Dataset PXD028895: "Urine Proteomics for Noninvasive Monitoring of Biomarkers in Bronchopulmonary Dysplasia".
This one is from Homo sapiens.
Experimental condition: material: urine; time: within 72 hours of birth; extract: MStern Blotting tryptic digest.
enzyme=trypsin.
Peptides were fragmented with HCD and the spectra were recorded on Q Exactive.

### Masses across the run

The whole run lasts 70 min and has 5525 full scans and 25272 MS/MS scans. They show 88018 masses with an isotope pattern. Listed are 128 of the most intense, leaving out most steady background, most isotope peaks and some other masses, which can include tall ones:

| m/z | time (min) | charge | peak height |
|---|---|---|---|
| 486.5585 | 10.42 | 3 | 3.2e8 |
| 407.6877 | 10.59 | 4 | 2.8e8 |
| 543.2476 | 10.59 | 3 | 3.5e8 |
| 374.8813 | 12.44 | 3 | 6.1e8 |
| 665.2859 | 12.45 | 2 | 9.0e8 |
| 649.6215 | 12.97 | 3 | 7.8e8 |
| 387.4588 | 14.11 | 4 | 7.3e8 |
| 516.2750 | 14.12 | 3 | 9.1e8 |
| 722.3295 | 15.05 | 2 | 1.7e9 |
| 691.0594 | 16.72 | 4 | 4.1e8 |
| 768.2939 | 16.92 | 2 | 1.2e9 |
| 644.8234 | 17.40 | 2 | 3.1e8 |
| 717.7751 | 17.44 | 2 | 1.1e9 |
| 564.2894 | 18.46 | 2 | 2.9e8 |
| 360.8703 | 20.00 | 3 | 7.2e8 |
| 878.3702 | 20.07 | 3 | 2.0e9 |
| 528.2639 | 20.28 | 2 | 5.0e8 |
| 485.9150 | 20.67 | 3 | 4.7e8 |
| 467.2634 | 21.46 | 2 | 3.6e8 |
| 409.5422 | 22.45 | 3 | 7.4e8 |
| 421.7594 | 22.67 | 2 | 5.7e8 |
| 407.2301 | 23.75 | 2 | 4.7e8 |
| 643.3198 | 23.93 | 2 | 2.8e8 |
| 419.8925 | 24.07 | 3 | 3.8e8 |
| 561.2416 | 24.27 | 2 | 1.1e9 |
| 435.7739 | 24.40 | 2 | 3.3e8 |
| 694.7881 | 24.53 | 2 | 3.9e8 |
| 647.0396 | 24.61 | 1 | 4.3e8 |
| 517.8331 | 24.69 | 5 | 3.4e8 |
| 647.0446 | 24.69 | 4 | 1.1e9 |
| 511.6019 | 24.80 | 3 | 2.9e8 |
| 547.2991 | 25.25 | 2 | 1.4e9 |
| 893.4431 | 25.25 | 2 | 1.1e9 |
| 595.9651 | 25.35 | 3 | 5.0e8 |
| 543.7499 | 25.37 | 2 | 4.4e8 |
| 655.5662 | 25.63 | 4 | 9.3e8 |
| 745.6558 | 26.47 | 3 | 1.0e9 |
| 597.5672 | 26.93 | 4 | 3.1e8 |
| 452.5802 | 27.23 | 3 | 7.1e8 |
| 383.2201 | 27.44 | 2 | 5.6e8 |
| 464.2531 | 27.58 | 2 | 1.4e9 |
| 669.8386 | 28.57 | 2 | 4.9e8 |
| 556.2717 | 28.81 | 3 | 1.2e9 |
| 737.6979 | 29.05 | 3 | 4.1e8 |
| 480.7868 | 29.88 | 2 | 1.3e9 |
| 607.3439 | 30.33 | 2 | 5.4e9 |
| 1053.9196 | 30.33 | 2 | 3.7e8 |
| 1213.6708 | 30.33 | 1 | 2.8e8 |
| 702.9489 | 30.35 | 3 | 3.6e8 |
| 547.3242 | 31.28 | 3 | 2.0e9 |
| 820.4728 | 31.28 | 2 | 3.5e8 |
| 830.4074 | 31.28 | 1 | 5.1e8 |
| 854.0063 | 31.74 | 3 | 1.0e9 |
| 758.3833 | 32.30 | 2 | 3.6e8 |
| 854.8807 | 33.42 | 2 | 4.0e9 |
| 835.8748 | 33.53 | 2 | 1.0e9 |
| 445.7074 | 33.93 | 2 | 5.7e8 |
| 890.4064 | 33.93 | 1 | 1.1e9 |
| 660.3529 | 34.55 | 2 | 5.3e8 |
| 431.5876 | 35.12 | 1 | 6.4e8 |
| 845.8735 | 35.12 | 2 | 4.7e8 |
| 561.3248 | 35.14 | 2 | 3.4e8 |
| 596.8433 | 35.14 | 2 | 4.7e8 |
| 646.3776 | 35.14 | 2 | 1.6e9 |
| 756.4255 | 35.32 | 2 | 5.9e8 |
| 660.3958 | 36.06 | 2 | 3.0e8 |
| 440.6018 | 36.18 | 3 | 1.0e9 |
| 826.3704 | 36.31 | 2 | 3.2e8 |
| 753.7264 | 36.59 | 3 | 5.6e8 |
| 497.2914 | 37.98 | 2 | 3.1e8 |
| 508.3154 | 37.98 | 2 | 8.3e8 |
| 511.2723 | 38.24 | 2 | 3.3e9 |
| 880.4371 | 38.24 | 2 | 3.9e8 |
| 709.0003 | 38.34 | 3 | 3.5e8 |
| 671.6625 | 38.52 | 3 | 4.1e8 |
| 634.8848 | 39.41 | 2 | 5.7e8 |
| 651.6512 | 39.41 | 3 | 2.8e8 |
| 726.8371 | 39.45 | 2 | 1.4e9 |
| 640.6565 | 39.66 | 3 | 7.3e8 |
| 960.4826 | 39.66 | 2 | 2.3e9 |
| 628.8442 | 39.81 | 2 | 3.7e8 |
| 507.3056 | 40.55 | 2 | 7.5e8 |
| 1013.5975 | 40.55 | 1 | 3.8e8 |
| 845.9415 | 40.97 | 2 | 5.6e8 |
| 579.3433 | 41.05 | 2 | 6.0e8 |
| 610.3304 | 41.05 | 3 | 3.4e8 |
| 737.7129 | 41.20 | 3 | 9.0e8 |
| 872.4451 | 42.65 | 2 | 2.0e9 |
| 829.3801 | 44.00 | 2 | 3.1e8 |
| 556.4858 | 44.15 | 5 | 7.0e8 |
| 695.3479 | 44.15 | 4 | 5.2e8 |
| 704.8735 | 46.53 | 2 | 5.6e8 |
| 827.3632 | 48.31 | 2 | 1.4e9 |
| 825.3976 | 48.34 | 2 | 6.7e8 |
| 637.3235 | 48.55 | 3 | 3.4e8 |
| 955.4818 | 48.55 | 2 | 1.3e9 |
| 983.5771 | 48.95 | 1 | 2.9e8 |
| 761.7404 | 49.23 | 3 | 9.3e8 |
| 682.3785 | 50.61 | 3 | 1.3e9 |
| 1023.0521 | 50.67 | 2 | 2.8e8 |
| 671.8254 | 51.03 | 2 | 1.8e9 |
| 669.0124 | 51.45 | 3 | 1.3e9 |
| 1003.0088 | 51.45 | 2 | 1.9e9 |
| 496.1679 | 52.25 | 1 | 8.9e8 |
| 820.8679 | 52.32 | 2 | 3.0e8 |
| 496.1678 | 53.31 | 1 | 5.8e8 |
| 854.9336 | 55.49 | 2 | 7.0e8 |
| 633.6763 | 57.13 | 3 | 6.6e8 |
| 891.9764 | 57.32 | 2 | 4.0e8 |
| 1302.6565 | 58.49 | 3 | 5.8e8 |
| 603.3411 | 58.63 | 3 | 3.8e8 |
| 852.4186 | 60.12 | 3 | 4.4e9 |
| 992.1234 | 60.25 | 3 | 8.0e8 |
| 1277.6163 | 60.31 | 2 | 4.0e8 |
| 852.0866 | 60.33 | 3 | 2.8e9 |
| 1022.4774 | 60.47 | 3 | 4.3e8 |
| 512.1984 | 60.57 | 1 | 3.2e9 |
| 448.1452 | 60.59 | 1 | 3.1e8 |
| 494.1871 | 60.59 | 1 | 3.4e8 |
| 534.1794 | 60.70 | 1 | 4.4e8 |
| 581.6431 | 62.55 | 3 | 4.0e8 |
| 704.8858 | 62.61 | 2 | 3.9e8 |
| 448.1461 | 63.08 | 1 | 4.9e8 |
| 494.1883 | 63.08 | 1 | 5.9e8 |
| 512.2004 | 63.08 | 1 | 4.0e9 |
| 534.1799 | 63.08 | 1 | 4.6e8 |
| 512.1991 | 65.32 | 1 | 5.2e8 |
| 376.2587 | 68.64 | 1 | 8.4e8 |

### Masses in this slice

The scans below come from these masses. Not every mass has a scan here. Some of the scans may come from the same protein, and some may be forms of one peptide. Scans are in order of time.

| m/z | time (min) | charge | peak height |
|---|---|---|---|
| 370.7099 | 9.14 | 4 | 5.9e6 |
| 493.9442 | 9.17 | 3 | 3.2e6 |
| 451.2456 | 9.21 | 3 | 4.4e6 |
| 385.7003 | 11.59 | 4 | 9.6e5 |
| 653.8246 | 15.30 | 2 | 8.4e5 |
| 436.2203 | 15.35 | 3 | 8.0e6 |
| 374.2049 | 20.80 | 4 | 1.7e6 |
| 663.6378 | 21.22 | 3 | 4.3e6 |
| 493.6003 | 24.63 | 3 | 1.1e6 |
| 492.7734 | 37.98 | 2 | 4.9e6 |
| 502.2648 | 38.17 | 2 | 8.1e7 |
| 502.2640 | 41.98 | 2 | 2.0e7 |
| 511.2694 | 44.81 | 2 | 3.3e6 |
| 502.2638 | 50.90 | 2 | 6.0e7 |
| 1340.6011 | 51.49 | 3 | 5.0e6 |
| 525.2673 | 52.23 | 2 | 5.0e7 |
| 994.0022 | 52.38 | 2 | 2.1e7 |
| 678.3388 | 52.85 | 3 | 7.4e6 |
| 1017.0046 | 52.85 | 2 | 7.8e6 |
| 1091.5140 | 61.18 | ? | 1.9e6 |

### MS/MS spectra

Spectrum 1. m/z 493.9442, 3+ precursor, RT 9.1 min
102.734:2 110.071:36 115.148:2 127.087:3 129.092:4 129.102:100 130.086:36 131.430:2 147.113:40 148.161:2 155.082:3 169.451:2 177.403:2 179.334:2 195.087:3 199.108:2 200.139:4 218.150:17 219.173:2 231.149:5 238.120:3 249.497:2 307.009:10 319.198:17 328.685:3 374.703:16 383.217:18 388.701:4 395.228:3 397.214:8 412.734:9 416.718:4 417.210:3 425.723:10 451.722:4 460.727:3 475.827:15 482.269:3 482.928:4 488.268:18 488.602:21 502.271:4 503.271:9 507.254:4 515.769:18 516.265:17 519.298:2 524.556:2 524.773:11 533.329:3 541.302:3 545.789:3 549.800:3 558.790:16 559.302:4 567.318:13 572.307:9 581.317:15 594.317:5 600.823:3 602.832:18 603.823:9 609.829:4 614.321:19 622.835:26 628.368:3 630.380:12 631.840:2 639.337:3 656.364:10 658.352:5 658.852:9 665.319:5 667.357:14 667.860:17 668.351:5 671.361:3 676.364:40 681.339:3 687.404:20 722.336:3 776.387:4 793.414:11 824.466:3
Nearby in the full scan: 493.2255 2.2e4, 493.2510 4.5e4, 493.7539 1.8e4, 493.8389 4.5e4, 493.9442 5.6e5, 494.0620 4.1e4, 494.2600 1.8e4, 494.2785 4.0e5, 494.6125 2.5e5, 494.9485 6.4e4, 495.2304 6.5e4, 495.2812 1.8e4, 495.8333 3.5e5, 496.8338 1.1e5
Peak assignments: 147.11 -> y1 +K, 218.15 -> y2 +A, 319.20 -> y3 +T, 533.33 -> y5 +TI, 630.38 -> y6 +P, 687.40 -> y7 +G, 824.47 -> y8 +H, 412.73 -> y8²⁺, 602.83 -> y11²⁺ +SRH, 676.36 -> y12²⁺ +F, 519.30 -> b4, 656.36 -> b5 +H, 328.69 -> b5²⁺, 793.41 -> b6 +H, 397.21 -> b6²⁺, 425.72 -> b7²⁺ +G, 524.77 -> b9²⁺ +PT, 581.32 -> b10²⁺ +I, 631.84 -> b11²⁺ +T, 667.36 -> b12²⁺ +A, 129.10 -> y1-H2O, 130.09 -> y1-NH3, 200.14 -> y2-H2O, 594.32 -> y11-NH3²⁺, 667.86 -> y12-NH3²⁺, 502.27 -> b4-NH3, 639.34 -> b5-NH3, 776.39 -> b6-NH3, 388.70 -> b6-NH3²⁺, 416.72 -> b7-H2O²⁺, 417.21 -> b7-NH3²⁺, 515.77 -> b9-H2O²⁺, 516.27 -> b9-NH3²⁺, 572.31 -> b10-H2O²⁺, 622.84 -> b11-H2O²⁺, 658.35 -> b12-H2O²⁺, 658.85 -> b12-NH3²⁺, 628.37 -> a5, 488.27 -> parent-NH3³⁺, 127.09 -> int(GP-CO), 155.08 -> int(GP), 195.09 -> int(HG), 199.11 -> int(PT), 110.07 -> H immonium, 488.60 -> parent-NH3³⁺ 13C
First choice: KFSRHHGPTITAK (99%)

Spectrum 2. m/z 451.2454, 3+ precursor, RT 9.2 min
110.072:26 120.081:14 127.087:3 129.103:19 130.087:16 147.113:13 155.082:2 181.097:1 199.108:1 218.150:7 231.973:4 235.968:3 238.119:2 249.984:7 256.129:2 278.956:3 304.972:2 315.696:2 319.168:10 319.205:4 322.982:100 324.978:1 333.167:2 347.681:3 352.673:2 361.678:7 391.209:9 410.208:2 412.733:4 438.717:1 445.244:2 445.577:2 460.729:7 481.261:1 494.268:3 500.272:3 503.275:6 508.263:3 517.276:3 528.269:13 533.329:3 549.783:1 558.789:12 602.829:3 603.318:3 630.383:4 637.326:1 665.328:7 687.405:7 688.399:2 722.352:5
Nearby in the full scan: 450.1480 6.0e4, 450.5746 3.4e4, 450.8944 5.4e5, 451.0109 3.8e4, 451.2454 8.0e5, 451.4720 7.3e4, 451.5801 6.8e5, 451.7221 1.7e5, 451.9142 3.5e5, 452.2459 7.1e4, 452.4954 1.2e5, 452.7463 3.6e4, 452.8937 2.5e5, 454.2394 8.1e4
Relative to scan 1, the neutral mass is about 128.10 Da lighter. Recurring here: scan 1's y1, y2, y5, y6, y7, y8²⁺ and y11²⁺. Moved by the same mass, divided by the ion's charge: that scan's b4 to 391.21 (b3 here), b5 to 528.27 (b4 here), b6 to 665.33 (b5 here), b6²⁺ to 333.17 (b5²⁺ here), b7²⁺ to 361.68 (b6²⁺ here).
Peak assignments: 147.11 -> y1 +K, 218.15 -> y2 +A, 533.33 -> y5 +TIT, 630.38 -> y6 +P, 315.70 -> y6²⁺, 687.41 -> y7 +G, 412.73 -> y8²⁺ +H, 481.26 -> y9²⁺ +H, 602.83 -> y11²⁺ +SR, 391.21 -> b3 +FSR, 528.27 -> b4 +H, 665.33 -> b5 +H, 333.17 -> b5²⁺, 722.35 -> b6 +G, 361.68 -> b6²⁺, 410.21 -> b7²⁺ +P, 460.73 -> b8²⁺ +T, 517.28 -> b9²⁺ +I, 603.32 -> b11²⁺ +TA, 129.10 -> y1-H2O, 130.09 -> y1-NH3, 352.67 -> b6-H2O²⁺, 508.26 -> b9-H2O²⁺, 558.79 -> b10-H2O²⁺, 500.27 -> a4, 445.24 -> parent-H2O³⁺, 445.58 -> parent-NH3³⁺, 127.09 -> int(GP-CO), 155.08 -> int(GP), 181.10 -> int(PT-H2O), 199.11 -> int(PT), 238.12 -> int(GPT-H2O), 256.13 -> int(GPT), 110.07 -> H immonium, 120.08 -> F immonium
First choice: FSRHHGPTITAK (99%)

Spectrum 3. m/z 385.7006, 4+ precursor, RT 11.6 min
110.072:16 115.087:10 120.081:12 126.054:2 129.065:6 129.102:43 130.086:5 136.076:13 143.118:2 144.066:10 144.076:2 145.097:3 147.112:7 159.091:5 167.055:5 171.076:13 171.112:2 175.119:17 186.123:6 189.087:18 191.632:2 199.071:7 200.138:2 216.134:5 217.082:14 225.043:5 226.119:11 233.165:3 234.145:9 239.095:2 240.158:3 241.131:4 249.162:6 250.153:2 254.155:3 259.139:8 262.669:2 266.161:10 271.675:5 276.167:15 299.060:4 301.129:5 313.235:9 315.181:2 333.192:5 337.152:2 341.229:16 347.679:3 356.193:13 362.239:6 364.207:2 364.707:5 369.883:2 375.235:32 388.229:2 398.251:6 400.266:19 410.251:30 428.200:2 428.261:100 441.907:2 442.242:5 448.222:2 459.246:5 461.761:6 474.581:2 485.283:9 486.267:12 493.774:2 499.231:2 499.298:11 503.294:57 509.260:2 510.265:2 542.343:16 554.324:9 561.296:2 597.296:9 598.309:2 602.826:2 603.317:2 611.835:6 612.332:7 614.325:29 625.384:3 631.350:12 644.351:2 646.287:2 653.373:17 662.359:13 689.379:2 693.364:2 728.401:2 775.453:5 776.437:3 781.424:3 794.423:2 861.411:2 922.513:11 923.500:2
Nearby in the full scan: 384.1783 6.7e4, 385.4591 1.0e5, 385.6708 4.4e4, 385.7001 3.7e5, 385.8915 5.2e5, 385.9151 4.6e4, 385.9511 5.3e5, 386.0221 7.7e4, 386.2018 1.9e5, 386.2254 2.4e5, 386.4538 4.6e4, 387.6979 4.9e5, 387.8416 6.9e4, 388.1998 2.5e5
Peak assignments: 147.11 -> y1 +K, 234.15 -> y2 +S, 362.24 -> y3 +K, 499.30 -> y4 +H, 250.15 -> y4²⁺, 662.36 -> y5 +Y, 775.45 -> y6 +L, 388.23 -> y6²⁺, 922.51 -> y7 +F, 461.76 -> y7²⁺, 554.32 -> y9²⁺ +GK, 369.88 -> y9³⁺, 611.84 -> y10²⁺ +D, 441.91 -> y11³⁺ +T, 217.08 -> b2 +TD, 129.10 -> y1-H2O, 130.09 -> y1-NH3, 216.13 -> y2-H2O, 644.35 -> y5-H2O, 602.83 -> y10-H2O²⁺, 603.32 -> y10-NH3²⁺, 199.07 -> b2-H2O, 301.13 -> b6-NH3²⁺, 189.09 -> a2, 333.19 -> int(GKF), 448.22 -> int(DGKF), 110.07 -> H immonium, 120.08 -> F immonium, 136.08 -> Y immonium, 612.33 -> y10²⁺ 13C
First choice: TDTDGKFLYHKSK (99%)
Probable co-eluting peptide: RALSPQQVTR (3+, m/z 385.89): 175.12 -> y1, 276.17 -> y2, 341.23 -> b3, 375.24 -> y3, 428.26 -> b4, 503.29 -> y4, 631.35 -> y5, 653.37 -> b6, 728.40 -> y6

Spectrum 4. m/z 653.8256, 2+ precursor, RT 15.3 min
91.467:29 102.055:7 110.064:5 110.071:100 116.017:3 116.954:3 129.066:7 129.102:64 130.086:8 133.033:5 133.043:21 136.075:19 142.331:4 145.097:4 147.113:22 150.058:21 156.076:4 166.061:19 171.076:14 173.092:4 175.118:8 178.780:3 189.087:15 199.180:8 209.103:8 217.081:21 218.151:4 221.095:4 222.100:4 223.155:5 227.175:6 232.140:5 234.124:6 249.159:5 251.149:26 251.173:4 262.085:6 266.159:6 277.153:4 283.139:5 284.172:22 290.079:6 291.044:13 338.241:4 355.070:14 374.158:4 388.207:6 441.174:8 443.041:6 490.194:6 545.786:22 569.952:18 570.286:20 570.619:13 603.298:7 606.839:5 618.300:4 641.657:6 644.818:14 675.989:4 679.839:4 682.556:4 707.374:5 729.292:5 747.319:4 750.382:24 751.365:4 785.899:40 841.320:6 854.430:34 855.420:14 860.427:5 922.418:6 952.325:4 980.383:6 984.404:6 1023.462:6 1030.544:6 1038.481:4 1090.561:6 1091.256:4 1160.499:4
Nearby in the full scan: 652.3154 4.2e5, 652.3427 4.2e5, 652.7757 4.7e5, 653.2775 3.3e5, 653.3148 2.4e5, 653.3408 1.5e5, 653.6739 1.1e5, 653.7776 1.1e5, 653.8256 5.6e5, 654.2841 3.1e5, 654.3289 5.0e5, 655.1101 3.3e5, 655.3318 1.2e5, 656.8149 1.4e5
Peak assignments: 147.11 -> y1 +K, 284.17 -> y2 +H, 707.37 -> y5 +FLY, 1090.56 -> y9, 545.79 -> y9²⁺, 603.30 -> y10²⁺ +D, 217.08 -> b2 +TD, 747.32 -> b7, 860.43 -> b8 +L, 1023.46 -> b9 +Y, 129.10 -> y1-H2O, 130.09 -> y1-NH3, 266.16 -> y2-H2O, 189.09 -> a2, 644.82 -> parent-H2O²⁺, 283.14 -> int(D[-18.0106]GK), 110.07 -> H immonium, 136.08 -> Y immonium
First choice: TDTD[-18.0106]GKFLYHK (75%) / TDT[-18.0106]DGKFLYHK (15%)

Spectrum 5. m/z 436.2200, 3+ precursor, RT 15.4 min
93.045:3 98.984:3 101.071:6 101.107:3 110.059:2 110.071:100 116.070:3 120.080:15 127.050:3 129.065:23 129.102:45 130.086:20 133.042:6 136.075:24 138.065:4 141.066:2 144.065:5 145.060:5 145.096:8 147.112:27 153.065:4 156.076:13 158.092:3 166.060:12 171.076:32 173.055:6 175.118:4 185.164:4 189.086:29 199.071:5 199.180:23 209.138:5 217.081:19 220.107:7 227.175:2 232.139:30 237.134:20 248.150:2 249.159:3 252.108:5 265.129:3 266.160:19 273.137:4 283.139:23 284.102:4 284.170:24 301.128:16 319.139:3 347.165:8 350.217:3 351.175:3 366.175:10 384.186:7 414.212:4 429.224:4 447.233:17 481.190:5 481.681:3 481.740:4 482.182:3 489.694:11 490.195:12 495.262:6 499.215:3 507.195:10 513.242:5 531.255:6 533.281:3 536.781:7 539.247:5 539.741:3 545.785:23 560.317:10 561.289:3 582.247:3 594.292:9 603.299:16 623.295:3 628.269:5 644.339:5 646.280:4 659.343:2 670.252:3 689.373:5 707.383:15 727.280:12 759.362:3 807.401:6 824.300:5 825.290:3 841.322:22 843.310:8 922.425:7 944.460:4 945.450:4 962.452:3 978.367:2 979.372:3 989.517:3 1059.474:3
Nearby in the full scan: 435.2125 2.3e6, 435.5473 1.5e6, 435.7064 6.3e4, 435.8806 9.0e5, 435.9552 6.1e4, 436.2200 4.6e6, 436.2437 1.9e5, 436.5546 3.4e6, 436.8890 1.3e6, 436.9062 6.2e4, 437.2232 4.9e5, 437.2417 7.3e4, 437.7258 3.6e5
Compared with scan 3, this peptide measures about 233.14 Da lighter. Recurring here: scan 3's b2 and y1. Moved by the same mass, divided by the ion's charge: scan 3's y10²⁺ to 495.26 (y8²⁺ here).
Peak assignments: 147.11 -> y1 +K, 284.17 -> y2 +H, 447.23 -> y3 +Y, 560.32 -> y4 +L, 707.38 -> y5 +F, 989.52 -> y8 +D[-18.0106]GK, 495.26 -> y8²⁺, 545.79 -> y9²⁺ +T, 603.30 -> y10²⁺ +D, 217.08 -> b2 +TD, 129.10 -> y1-H2O, 130.09 -> y1-NH3, 266.16 -> y2-H2O, 429.22 -> y3-H2O, 536.78 -> y9-H2O²⁺, 594.29 -> y10-H2O²⁺, 199.07 -> b2-H2O, 582.25 -> b6-H2O, 189.09 -> a2, 283.14 -> int(D[-18.0106]GK), 384.19 -> int(TD[-18.0106]GK), 414.21 -> int(LYH), 101.11 -> K immonium, 110.07 -> H immonium, 120.08 -> F immonium, 136.08 -> Y immonium
First choice: TDTD[-18.0106]GKFLYHK (85%)

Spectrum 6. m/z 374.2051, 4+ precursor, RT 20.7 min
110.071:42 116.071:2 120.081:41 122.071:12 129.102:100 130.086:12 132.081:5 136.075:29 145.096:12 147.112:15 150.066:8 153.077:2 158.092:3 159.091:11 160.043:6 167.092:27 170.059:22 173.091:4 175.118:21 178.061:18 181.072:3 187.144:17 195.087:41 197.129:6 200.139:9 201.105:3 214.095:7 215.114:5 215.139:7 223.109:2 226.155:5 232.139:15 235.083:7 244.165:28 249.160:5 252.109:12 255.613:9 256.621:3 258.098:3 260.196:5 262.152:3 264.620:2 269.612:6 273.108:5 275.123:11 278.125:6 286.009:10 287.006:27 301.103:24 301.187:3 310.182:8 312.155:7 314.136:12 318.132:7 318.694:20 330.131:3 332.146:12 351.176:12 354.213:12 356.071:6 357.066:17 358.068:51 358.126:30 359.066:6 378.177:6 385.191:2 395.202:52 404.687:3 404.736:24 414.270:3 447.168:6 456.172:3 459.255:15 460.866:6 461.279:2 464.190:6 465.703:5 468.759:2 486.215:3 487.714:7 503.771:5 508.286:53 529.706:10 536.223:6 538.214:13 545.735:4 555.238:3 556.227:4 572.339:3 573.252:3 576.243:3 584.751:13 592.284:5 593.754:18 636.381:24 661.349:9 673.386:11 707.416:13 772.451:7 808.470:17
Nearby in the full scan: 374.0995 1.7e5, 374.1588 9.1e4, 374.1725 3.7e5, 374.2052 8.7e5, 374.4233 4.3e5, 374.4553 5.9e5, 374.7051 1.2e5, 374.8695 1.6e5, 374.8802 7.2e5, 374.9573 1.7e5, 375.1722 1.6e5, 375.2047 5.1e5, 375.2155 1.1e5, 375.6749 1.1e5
Peak assignments: -
First choice: not identified

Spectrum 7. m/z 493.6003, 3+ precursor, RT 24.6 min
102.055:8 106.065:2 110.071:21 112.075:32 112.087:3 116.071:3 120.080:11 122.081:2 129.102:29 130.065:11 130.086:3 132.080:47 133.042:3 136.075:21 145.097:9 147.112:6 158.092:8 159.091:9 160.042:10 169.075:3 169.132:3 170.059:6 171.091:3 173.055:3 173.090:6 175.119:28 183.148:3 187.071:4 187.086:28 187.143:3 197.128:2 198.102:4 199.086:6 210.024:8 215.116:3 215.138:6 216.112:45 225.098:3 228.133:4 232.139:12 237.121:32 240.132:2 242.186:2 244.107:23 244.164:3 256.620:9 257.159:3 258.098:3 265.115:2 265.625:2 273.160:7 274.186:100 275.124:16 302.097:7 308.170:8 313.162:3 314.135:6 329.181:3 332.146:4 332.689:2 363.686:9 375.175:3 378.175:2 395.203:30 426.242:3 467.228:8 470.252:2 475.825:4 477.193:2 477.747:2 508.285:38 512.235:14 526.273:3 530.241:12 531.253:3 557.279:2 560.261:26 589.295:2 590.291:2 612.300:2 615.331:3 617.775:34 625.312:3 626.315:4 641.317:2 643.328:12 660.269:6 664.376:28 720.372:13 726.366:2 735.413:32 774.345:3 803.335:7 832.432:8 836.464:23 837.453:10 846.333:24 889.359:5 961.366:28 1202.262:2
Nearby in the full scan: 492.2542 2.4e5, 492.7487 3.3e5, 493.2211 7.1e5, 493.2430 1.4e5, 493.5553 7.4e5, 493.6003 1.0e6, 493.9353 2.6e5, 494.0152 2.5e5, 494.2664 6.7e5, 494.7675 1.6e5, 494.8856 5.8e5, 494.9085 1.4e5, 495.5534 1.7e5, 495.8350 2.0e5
Peak assignments: 175.12 -> y1 +R, 232.14 -> y2 +G, 395.20 -> y3 +Y, 198.10 -> y3²⁺, 508.29 -> y4 +L, 664.38 -> y5 +K[+27.9949], 332.69 -> y5²⁺, 735.41 -> y6 +A, 836.46 -> y7 +T, 275.12 -> b2 +HH, 332.15 -> b3 +G, 530.24 -> b5 +PT, 265.63 -> b5²⁺, 643.33 -> b6 +I, 158.09 -> y1-NH3, 215.12 -> y2-NH3, 378.18 -> y3-NH3, 314.14 -> b3-H2O, 512.24 -> b5-H2O, 256.62 -> b5-H2O²⁺, 625.31 -> b6-H2O, 313.16 -> b6-H2O²⁺, 726.37 -> b7-H2O, 363.69 -> b7-H2O²⁺, 477.75 -> b9-NH3²⁺, 615.33 -> b11-H2O²⁺, 329.18 -> int(TAK[+27.9949]), 110.07 -> H immonium, 112.09 -> R-NH3 immonium, 136.08 -> Y immonium
First choice: HHGPTITAK[+27.9949]LYGR (90%)

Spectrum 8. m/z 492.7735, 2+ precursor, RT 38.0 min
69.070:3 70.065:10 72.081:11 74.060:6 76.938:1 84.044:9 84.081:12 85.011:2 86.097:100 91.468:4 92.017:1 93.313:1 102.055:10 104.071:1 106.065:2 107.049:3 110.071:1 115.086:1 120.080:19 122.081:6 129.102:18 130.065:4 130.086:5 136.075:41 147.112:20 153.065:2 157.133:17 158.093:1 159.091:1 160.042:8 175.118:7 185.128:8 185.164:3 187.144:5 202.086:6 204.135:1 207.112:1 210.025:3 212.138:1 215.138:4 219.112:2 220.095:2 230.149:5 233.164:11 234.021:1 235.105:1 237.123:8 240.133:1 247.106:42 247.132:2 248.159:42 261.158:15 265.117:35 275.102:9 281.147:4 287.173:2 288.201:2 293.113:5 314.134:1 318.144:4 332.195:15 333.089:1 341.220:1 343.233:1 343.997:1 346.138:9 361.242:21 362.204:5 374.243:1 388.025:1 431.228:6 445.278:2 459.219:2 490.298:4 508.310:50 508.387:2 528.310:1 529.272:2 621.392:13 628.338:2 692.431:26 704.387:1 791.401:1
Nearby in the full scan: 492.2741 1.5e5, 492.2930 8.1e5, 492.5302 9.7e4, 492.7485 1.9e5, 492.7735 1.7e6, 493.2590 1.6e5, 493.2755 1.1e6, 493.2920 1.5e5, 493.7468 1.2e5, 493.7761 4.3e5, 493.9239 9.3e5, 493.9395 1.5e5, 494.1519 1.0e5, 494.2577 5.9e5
Peak assignments: 147.11 -> y1 +K, 248.16 -> y2 +T, 361.24 -> y3 +L, 508.31 -> y4 +F, 621.39 -> y5 +I, 692.43 -> y6 +A, 293.11 -> b2 +EY, 129.10 -> y1-H2O, 130.09 -> y1-NH3, 230.15 -> y2-H2O, 343.23 -> y3-H2O, 490.30 -> y4-H2O, 275.10 -> b2-H2O, 346.14 -> b3-H2O, 459.22 -> b4-H2O, 102.06 -> a1, 265.12 -> a2, 157.13 -> int(AI-CO), 185.13 -> int(AI), 187.14 -> int(LT-CO), 207.11 -> int(YA-CO), 215.14 -> int(LT), 233.16 -> int(IF-CO), 235.11 -> int(YA), 261.16 -> int(IF), 332.20 -> int(AIF), 362.20 -> int(FLT), 374.24 -> int(IFL), 445.28 -> int(AIFL), 74.06 -> T immonium, 84.04 -> E-H2O immonium, 84.08 -> K-NH3 immonium, 86.10 -> L/I immonium, 120.08 -> F immonium, 136.08 -> Y immonium
First choice: EYAIFLTK (99%)

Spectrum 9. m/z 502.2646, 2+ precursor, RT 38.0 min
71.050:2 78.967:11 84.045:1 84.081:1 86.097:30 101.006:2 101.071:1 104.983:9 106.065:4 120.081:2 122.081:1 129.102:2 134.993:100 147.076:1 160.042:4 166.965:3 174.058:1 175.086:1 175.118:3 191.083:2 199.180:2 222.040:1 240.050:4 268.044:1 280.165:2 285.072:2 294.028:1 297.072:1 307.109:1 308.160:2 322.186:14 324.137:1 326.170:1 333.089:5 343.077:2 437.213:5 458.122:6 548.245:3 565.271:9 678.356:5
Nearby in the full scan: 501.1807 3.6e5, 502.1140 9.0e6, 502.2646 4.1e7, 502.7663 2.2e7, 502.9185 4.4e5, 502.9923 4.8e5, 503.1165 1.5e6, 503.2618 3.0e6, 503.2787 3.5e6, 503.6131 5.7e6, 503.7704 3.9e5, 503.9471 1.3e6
Peak assignments: 175.12 -> y1 +R, 322.19 -> y2 +F, 437.21 -> y3 +D, 565.27 -> y4 +Q, 678.36 -> y5 +L, 326.17 -> b3 +ET[-18.0106]L, 548.25 -> y4-NH3, 308.16 -> b3-H2O, 84.05 -> E-H2O immonium, 86.10 -> L/I immonium, 101.07 -> Q immonium, 120.08 -> F immonium
First choice: ET[-18.0106]LLQDFR (55%) / E[-18.0106]TLLQDFR (35%)

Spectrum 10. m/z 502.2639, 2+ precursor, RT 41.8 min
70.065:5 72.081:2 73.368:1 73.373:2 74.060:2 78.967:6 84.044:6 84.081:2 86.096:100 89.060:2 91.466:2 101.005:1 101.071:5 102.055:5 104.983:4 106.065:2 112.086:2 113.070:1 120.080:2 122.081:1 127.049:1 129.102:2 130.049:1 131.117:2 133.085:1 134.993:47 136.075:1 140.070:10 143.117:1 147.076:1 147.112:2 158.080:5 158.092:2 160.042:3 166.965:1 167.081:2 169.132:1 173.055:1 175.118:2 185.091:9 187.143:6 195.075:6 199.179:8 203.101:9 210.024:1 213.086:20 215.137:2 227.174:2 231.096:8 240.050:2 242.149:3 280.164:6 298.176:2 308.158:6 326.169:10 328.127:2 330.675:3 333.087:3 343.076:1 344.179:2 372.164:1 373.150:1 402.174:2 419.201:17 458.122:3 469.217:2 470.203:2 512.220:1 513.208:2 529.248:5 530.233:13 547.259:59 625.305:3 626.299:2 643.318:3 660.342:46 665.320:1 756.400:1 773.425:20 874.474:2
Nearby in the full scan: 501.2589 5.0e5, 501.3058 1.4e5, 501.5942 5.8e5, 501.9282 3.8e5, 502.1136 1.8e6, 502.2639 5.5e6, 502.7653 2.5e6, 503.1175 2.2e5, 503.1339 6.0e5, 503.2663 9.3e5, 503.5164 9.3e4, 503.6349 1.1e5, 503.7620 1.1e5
Peak assignments: 175.12 -> y1 +R, 419.20 -> y3 +D[-18.0106]F, 547.26 -> y4 +Q, 660.34 -> y5 +L, 330.68 -> y5²⁺, 773.43 -> y6 +L, 874.47 -> y7 +T, 231.10 -> b2 +ET, 344.18 -> b3 +L, 158.09 -> y1-NH3, 402.17 -> y3-NH3, 529.25 -> y4-H2O, 530.23 -> y4-NH3, 643.32 -> y5-NH3, 756.40 -> y6-NH3, 213.09 -> b2-H2O, 326.17 -> b3-H2O, 102.06 -> a1, 203.10 -> a2, 187.14 -> int(TL-CO), 199.18 -> int(LL-CO), 215.14 -> int(TL), 227.17 -> int(LL), 242.15 -> int(LQ), 373.15 -> int(QD[-18.0106]F), 74.06 -> T immonium, 84.04 -> E-H2O immonium, 86.10 -> L/I immonium, 101.07 -> Q immonium, 112.09 -> R-NH3 immonium, 120.08 -> F immonium
First choice: ETLLQD[-18.0106]FR (90%)

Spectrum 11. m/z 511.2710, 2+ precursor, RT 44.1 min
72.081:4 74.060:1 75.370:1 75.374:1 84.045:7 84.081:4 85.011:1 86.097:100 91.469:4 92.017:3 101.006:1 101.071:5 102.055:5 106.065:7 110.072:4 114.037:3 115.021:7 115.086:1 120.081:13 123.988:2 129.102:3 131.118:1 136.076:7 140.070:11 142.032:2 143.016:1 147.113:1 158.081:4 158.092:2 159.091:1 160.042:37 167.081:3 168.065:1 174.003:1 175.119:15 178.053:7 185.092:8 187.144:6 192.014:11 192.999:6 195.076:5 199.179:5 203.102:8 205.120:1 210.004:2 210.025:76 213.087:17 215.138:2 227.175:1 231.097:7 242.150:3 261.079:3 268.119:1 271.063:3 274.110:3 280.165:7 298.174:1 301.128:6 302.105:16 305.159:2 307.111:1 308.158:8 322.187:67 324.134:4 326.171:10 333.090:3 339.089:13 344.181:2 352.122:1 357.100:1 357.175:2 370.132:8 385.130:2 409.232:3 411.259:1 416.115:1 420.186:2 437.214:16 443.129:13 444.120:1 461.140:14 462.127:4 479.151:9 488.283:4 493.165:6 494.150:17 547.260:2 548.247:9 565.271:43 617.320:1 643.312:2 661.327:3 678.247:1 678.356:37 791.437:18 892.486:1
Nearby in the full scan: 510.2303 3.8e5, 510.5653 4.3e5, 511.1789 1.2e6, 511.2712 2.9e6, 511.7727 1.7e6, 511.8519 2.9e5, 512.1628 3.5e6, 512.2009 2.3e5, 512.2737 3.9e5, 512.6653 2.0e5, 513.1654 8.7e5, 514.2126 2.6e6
Against scan 10, this peptide measures about 18.01 Da heavier. Recurring here: scan 10's b2, b3 and y1. Shifted by that mass: scan 10's y3 to 437.21, y4 to 565.27, y5 to 678.36, y6 to 791.44, y7 to 892.49.
Peak assignments: 175.12 -> y1 +R, 322.19 -> y2 +F, 437.21 -> y3 +D, 565.27 -> y4 +Q, 678.36 -> y5 +L, 791.44 -> y6 +L, 892.49 -> y7 +T, 231.10 -> b2 +ET, 344.18 -> b3 +L, 158.09 -> y1-NH3, 305.16 -> y2-NH3, 420.19 -> y3-NH3, 547.26 -> y4-H2O, 548.25 -> y4-NH3, 661.33 -> y5-NH3, 213.09 -> b2-H2O, 326.17 -> b3-H2O, 102.06 -> a1, 203.10 -> a2, 187.14 -> int(TL-CO), 199.18 -> int(LL-CO), 215.14 -> int(TL), 227.18 -> int(LL), 242.15 -> int(LQ), 357.18 -> int(LQD), 74.06 -> T immonium, 84.05 -> E-H2O immonium, 86.10 -> L/I immonium, 101.07 -> Q immonium, 120.08 -> F immonium
First choice: ETLLQDFR (99%)

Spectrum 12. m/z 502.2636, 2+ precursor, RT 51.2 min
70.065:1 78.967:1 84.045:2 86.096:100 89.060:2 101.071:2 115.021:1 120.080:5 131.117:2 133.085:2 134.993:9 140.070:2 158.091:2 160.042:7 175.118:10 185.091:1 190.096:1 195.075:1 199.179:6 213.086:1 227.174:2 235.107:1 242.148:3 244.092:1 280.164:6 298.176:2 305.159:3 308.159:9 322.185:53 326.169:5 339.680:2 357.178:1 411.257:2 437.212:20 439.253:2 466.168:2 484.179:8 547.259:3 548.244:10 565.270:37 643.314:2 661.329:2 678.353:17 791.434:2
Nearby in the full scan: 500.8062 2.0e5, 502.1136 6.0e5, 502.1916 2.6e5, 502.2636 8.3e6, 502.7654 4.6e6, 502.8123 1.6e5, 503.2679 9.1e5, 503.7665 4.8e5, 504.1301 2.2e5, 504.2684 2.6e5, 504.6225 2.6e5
Compared with scan 11, the neutral mass is about 18.01 Da lighter. Recurring here: that scan's y1, y2, y3, y4, y5 and y6. Shifted by that mass: that scan's b2 to 213.09, b3 to 326.17.
Peak assignments: 175.12 -> y1 +R, 322.19 -> y2 +F, 437.21 -> y3 +D, 565.27 -> y4 +Q, 678.35 -> y5 +L, 339.68 -> y5²⁺, 791.43 -> y6 +L, 213.09 -> b2 +ET[-18.0106], 326.17 -> b3 +L, 439.25 -> b4 +L, 158.09 -> y1-NH3, 305.16 -> y2-NH3, 547.26 -> y4-H2O, 548.24 -> y4-NH3, 661.33 -> y5-NH3, 195.08 -> b2-H2O, 308.16 -> b3-H2O, 185.09 -> a2, 298.18 -> a3, 411.26 -> a4, 199.18 -> int(LL-CO), 227.17 -> int(LL), 242.15 -> int(LQ), 244.09 -> int(QD), 84.05 -> E-H2O immonium, 86.10 -> L/I immonium, 101.07 -> Q immonium, 120.08 -> F immonium
First choice: ET[-18.0106]LLQDFR (55%) / E[-18.0106]TLLQDFR (35%)

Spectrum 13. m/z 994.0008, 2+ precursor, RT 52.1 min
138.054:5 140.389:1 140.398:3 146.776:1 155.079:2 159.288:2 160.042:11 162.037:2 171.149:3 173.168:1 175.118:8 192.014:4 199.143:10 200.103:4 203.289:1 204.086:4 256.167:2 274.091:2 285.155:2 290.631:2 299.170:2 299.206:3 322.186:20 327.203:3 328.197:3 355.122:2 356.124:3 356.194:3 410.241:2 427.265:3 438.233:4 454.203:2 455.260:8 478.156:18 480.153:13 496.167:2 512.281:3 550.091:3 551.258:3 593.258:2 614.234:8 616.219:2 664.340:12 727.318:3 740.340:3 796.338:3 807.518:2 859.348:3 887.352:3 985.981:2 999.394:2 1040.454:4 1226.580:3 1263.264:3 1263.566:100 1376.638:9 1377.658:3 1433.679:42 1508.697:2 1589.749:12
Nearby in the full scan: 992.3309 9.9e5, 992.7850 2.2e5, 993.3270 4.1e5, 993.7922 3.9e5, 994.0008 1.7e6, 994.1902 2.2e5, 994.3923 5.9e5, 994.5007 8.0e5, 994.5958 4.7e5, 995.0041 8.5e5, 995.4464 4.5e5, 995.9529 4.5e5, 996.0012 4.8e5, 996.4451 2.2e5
Peak assignments: 175.12 -> y1 +R, 740.34 -> y6, 1263.57 -> y11, 1376.64 -> y12 +I, 1433.68 -> y13 +G, 1589.75 -> y15 +GV, 199.14 -> b2 +VV, 455.26 -> b5 +AQG, 438.23 -> b5-NH3, 171.15 -> a2, 427.27 -> a5, 200.10 -> int(AQ), 285.16 -> int(QGV), 299.17 -> int(VAQ), 327.20 -> int(GVGI), 356.19 -> int(VAQG)
First choice: VVAQGVGIPED[-18.0106]SIFTMADR (30%) / VVAQGVGIPE[-18.0106]DSIFTMADR (5%)

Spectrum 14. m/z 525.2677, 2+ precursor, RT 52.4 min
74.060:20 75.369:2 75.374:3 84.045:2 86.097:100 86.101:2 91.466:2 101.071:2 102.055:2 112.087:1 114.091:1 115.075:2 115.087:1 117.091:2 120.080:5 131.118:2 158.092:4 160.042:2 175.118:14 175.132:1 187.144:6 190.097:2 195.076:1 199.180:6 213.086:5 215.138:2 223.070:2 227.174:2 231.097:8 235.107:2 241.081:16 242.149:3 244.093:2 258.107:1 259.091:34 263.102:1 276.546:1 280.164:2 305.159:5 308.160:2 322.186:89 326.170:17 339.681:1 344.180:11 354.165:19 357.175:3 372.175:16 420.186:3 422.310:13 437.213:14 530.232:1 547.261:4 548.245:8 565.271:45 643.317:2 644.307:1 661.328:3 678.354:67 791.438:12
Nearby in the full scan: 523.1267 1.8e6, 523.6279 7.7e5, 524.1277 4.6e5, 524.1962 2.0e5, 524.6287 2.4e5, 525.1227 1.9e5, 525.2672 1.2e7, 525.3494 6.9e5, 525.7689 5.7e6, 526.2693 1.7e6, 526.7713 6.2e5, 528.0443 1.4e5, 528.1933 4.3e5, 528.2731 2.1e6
Compared with scan 11, the neutral mass is about 27.99 Da heavier. Recurring here: that scan's y1, y2, y3, y4, y5 and y6. Shifted by that mass: scan 11's b2 to 259.09, b3 to 372.18.
Peak assignments: 175.12 -> y1 +R, 322.19 -> y2 +F, 437.21 -> y3 +D, 565.27 -> y4 +Q, 678.35 -> y5 +L, 339.68 -> y5²⁺, 791.44 -> y6 +L, 259.09 -> b2 +[+27.9949]-ET, 372.18 -> b3 +L, 158.09 -> y1-NH3, 305.16 -> y2-NH3, 420.19 -> y3-NH3, 547.26 -> y4-H2O, 548.25 -> y4-NH3, 661.33 -> y5-NH3, 241.08 -> b2-H2O, 354.17 -> b3-H2O, 231.10 -> a2, 344.18 -> a3, 187.14 -> int(TL-CO), 199.18 -> int(LL-CO), 215.14 -> int(TL), 227.17 -> int(LL), 235.11 -> int(DF-CO), 242.15 -> int(LQ), 244.09 -> int(QD), 263.10 -> int(DF), 357.18 -> int(LQD), 74.06 -> T immonium, 84.05 -> E-H2O immonium, 86.10 -> L/I immonium, 101.07 -> Q immonium, 102.06 -> E immonium, 112.09 -> R-NH3 immonium, 120.08 -> F immonium
First choice: [+27.9949]-ETLLQDFR (70%) / ET[+27.9949]LLQDFR (20%)

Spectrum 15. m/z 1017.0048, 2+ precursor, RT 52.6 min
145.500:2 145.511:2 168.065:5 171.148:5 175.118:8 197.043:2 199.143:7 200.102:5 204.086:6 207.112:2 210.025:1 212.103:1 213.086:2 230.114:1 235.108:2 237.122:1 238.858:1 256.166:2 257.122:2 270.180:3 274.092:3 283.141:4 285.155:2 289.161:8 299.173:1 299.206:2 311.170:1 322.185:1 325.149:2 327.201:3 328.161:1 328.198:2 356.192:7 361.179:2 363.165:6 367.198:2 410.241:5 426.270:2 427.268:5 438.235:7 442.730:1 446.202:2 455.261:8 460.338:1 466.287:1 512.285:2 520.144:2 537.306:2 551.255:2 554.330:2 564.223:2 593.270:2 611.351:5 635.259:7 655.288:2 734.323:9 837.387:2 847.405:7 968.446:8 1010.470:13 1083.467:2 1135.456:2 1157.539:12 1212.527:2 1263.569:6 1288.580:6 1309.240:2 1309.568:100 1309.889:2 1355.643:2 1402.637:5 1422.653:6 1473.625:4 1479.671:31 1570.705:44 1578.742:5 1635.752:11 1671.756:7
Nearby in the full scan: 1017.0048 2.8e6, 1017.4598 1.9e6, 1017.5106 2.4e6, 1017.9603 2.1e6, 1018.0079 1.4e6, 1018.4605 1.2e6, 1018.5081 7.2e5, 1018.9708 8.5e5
Peak assignments: 175.12 -> y1 +R, 361.18 -> y3 +AD, 593.27 -> y5 +TM, 968.45 -> y8 +S[+27.9949]IF, 1083.47 -> y9 +D, 1212.53 -> y10 +E, 1309.57 -> y11 +P, 655.29 -> y11²⁺, 1422.65 -> y12 +I, 1479.67 -> y13 +G, 1578.74 -> y14 +V, 1635.75 -> y15 +G, 199.14 -> b2 +VV, 270.18 -> b3 +A, 455.26 -> b5 +QG, 554.33 -> b6 +V, 611.35 -> b7 +G, 438.24 -> b5-NH3, 537.31 -> b6-NH3, 171.15 -> a2, 427.27 -> a5, 200.10 -> int(AQ), 257.12 -> int(AQG), 285.16 -> int(QGV), 327.20 -> int(GVGI), 356.19 -> int(VAQG)
First choice: VVAQGVGIPEDS[+27.9949]IFTMADR (85%)

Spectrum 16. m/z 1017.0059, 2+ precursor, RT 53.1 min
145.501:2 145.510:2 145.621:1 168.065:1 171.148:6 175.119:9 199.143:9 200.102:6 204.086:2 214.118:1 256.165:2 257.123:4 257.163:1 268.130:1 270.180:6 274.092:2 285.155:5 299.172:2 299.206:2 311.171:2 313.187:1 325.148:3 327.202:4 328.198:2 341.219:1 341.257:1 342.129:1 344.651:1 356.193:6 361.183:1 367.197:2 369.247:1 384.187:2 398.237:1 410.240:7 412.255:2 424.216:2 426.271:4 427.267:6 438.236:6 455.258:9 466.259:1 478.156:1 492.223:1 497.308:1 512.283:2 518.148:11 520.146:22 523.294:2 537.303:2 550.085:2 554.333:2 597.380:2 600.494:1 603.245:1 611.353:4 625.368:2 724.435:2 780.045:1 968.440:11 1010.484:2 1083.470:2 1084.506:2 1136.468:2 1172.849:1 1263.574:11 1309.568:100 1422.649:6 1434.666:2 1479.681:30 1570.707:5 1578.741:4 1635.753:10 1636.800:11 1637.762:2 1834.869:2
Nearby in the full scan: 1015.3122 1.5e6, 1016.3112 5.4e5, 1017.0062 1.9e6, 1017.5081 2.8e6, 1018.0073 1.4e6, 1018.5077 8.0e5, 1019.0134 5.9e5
Peak assignments: 175.12 -> y1 +R, 361.18 -> y3 +AD, 492.22 -> y4 +M, 968.44 -> y8, 1083.47 -> y9 +D, 1309.57 -> y11 +PE, 1422.65 -> y12 +I, 1479.68 -> y13 +G, 1578.74 -> y14 +V, 1635.75 -> y15 +G, 1834.87 -> y17 +AQ, 199.14 -> b2 +VV, 270.18 -> b3 +A, 398.24 -> b4 +Q, 455.26 -> b5 +G, 554.33 -> b6 +V, 611.35 -> b7 +G, 724.44 -> b8 +I, 603.25 -> y5-H2O, 438.24 -> b5-NH3, 537.30 -> b6-NH3, 171.15 -> a2, 427.27 -> a5, 200.10 -> int(AQ), 214.12 -> int(GVG), 257.12 -> int(AQG), 285.16 -> int(QGV), 299.17 -> int(VAQ), 327.20 -> int(GVGI), 342.13 -> int(PED), 356.19 -> int(VAQG)
First choice: VVAQGVGIPEDSIFT[+27.9949]MADR (45%) / VVAQGVGIPEDS[+27.9949]IFTMADR (40%)

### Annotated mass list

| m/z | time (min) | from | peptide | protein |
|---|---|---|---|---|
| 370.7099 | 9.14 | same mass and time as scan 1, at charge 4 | KFSRHHGPTITAK | AMBP |
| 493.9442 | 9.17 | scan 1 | KFSRHHGPTITAK | AMBP |
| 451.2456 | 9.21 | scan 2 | FSRHHGPTITAK | AMBP |
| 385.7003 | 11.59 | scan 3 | TDTDGKFLYHKSK | AMBP |
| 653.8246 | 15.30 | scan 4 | TDTD[-18.0106]GKFLYHK (site uncertain) | AMBP |
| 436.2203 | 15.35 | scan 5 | TDTD[-18.0106]GKFLYHK | AMBP |
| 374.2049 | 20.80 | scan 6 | unlabelled | - |
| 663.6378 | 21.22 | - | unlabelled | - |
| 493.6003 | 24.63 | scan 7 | HHGPTITAK[+27.9949]LYGR | AMBP |
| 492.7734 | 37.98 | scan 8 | EYAIFLTK | AMBP |
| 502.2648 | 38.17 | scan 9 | ET[-18.0106]LLQDFR (site uncertain) | AMBP |
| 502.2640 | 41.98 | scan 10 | ETLLQD[-18.0106]FR | AMBP |
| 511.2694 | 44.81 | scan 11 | ETLLQDFR | AMBP |
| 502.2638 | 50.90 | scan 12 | ET[-18.0106]LLQDFR (site uncertain) | AMBP |
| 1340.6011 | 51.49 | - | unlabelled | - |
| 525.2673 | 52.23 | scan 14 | [+27.9949]-ETLLQDFR (site uncertain) | AMBP |
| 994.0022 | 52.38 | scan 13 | VVAQGVGIPED[-18.0106]SIFTMADR (only a guess) | AMBP, if the peptide is right |
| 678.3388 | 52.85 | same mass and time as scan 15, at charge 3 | VVAQGVGIPEDS[+27.9949]IFTMADR | AMBP |
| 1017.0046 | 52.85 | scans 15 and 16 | VVAQGVGIPEDS[+27.9949]IFTMADR | AMBP |
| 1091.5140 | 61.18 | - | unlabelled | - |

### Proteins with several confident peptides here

- Scans 1, 2, 3, 4, 5, 7, 8, 9, 10, 11, 12, 14, 15 and 16: 8 peptides of Protein AMBP (AMBP, P02760). These scans cover residues 101-113, 129-153 and 159-185 of its 352 residues. Scan 13 may belong here too.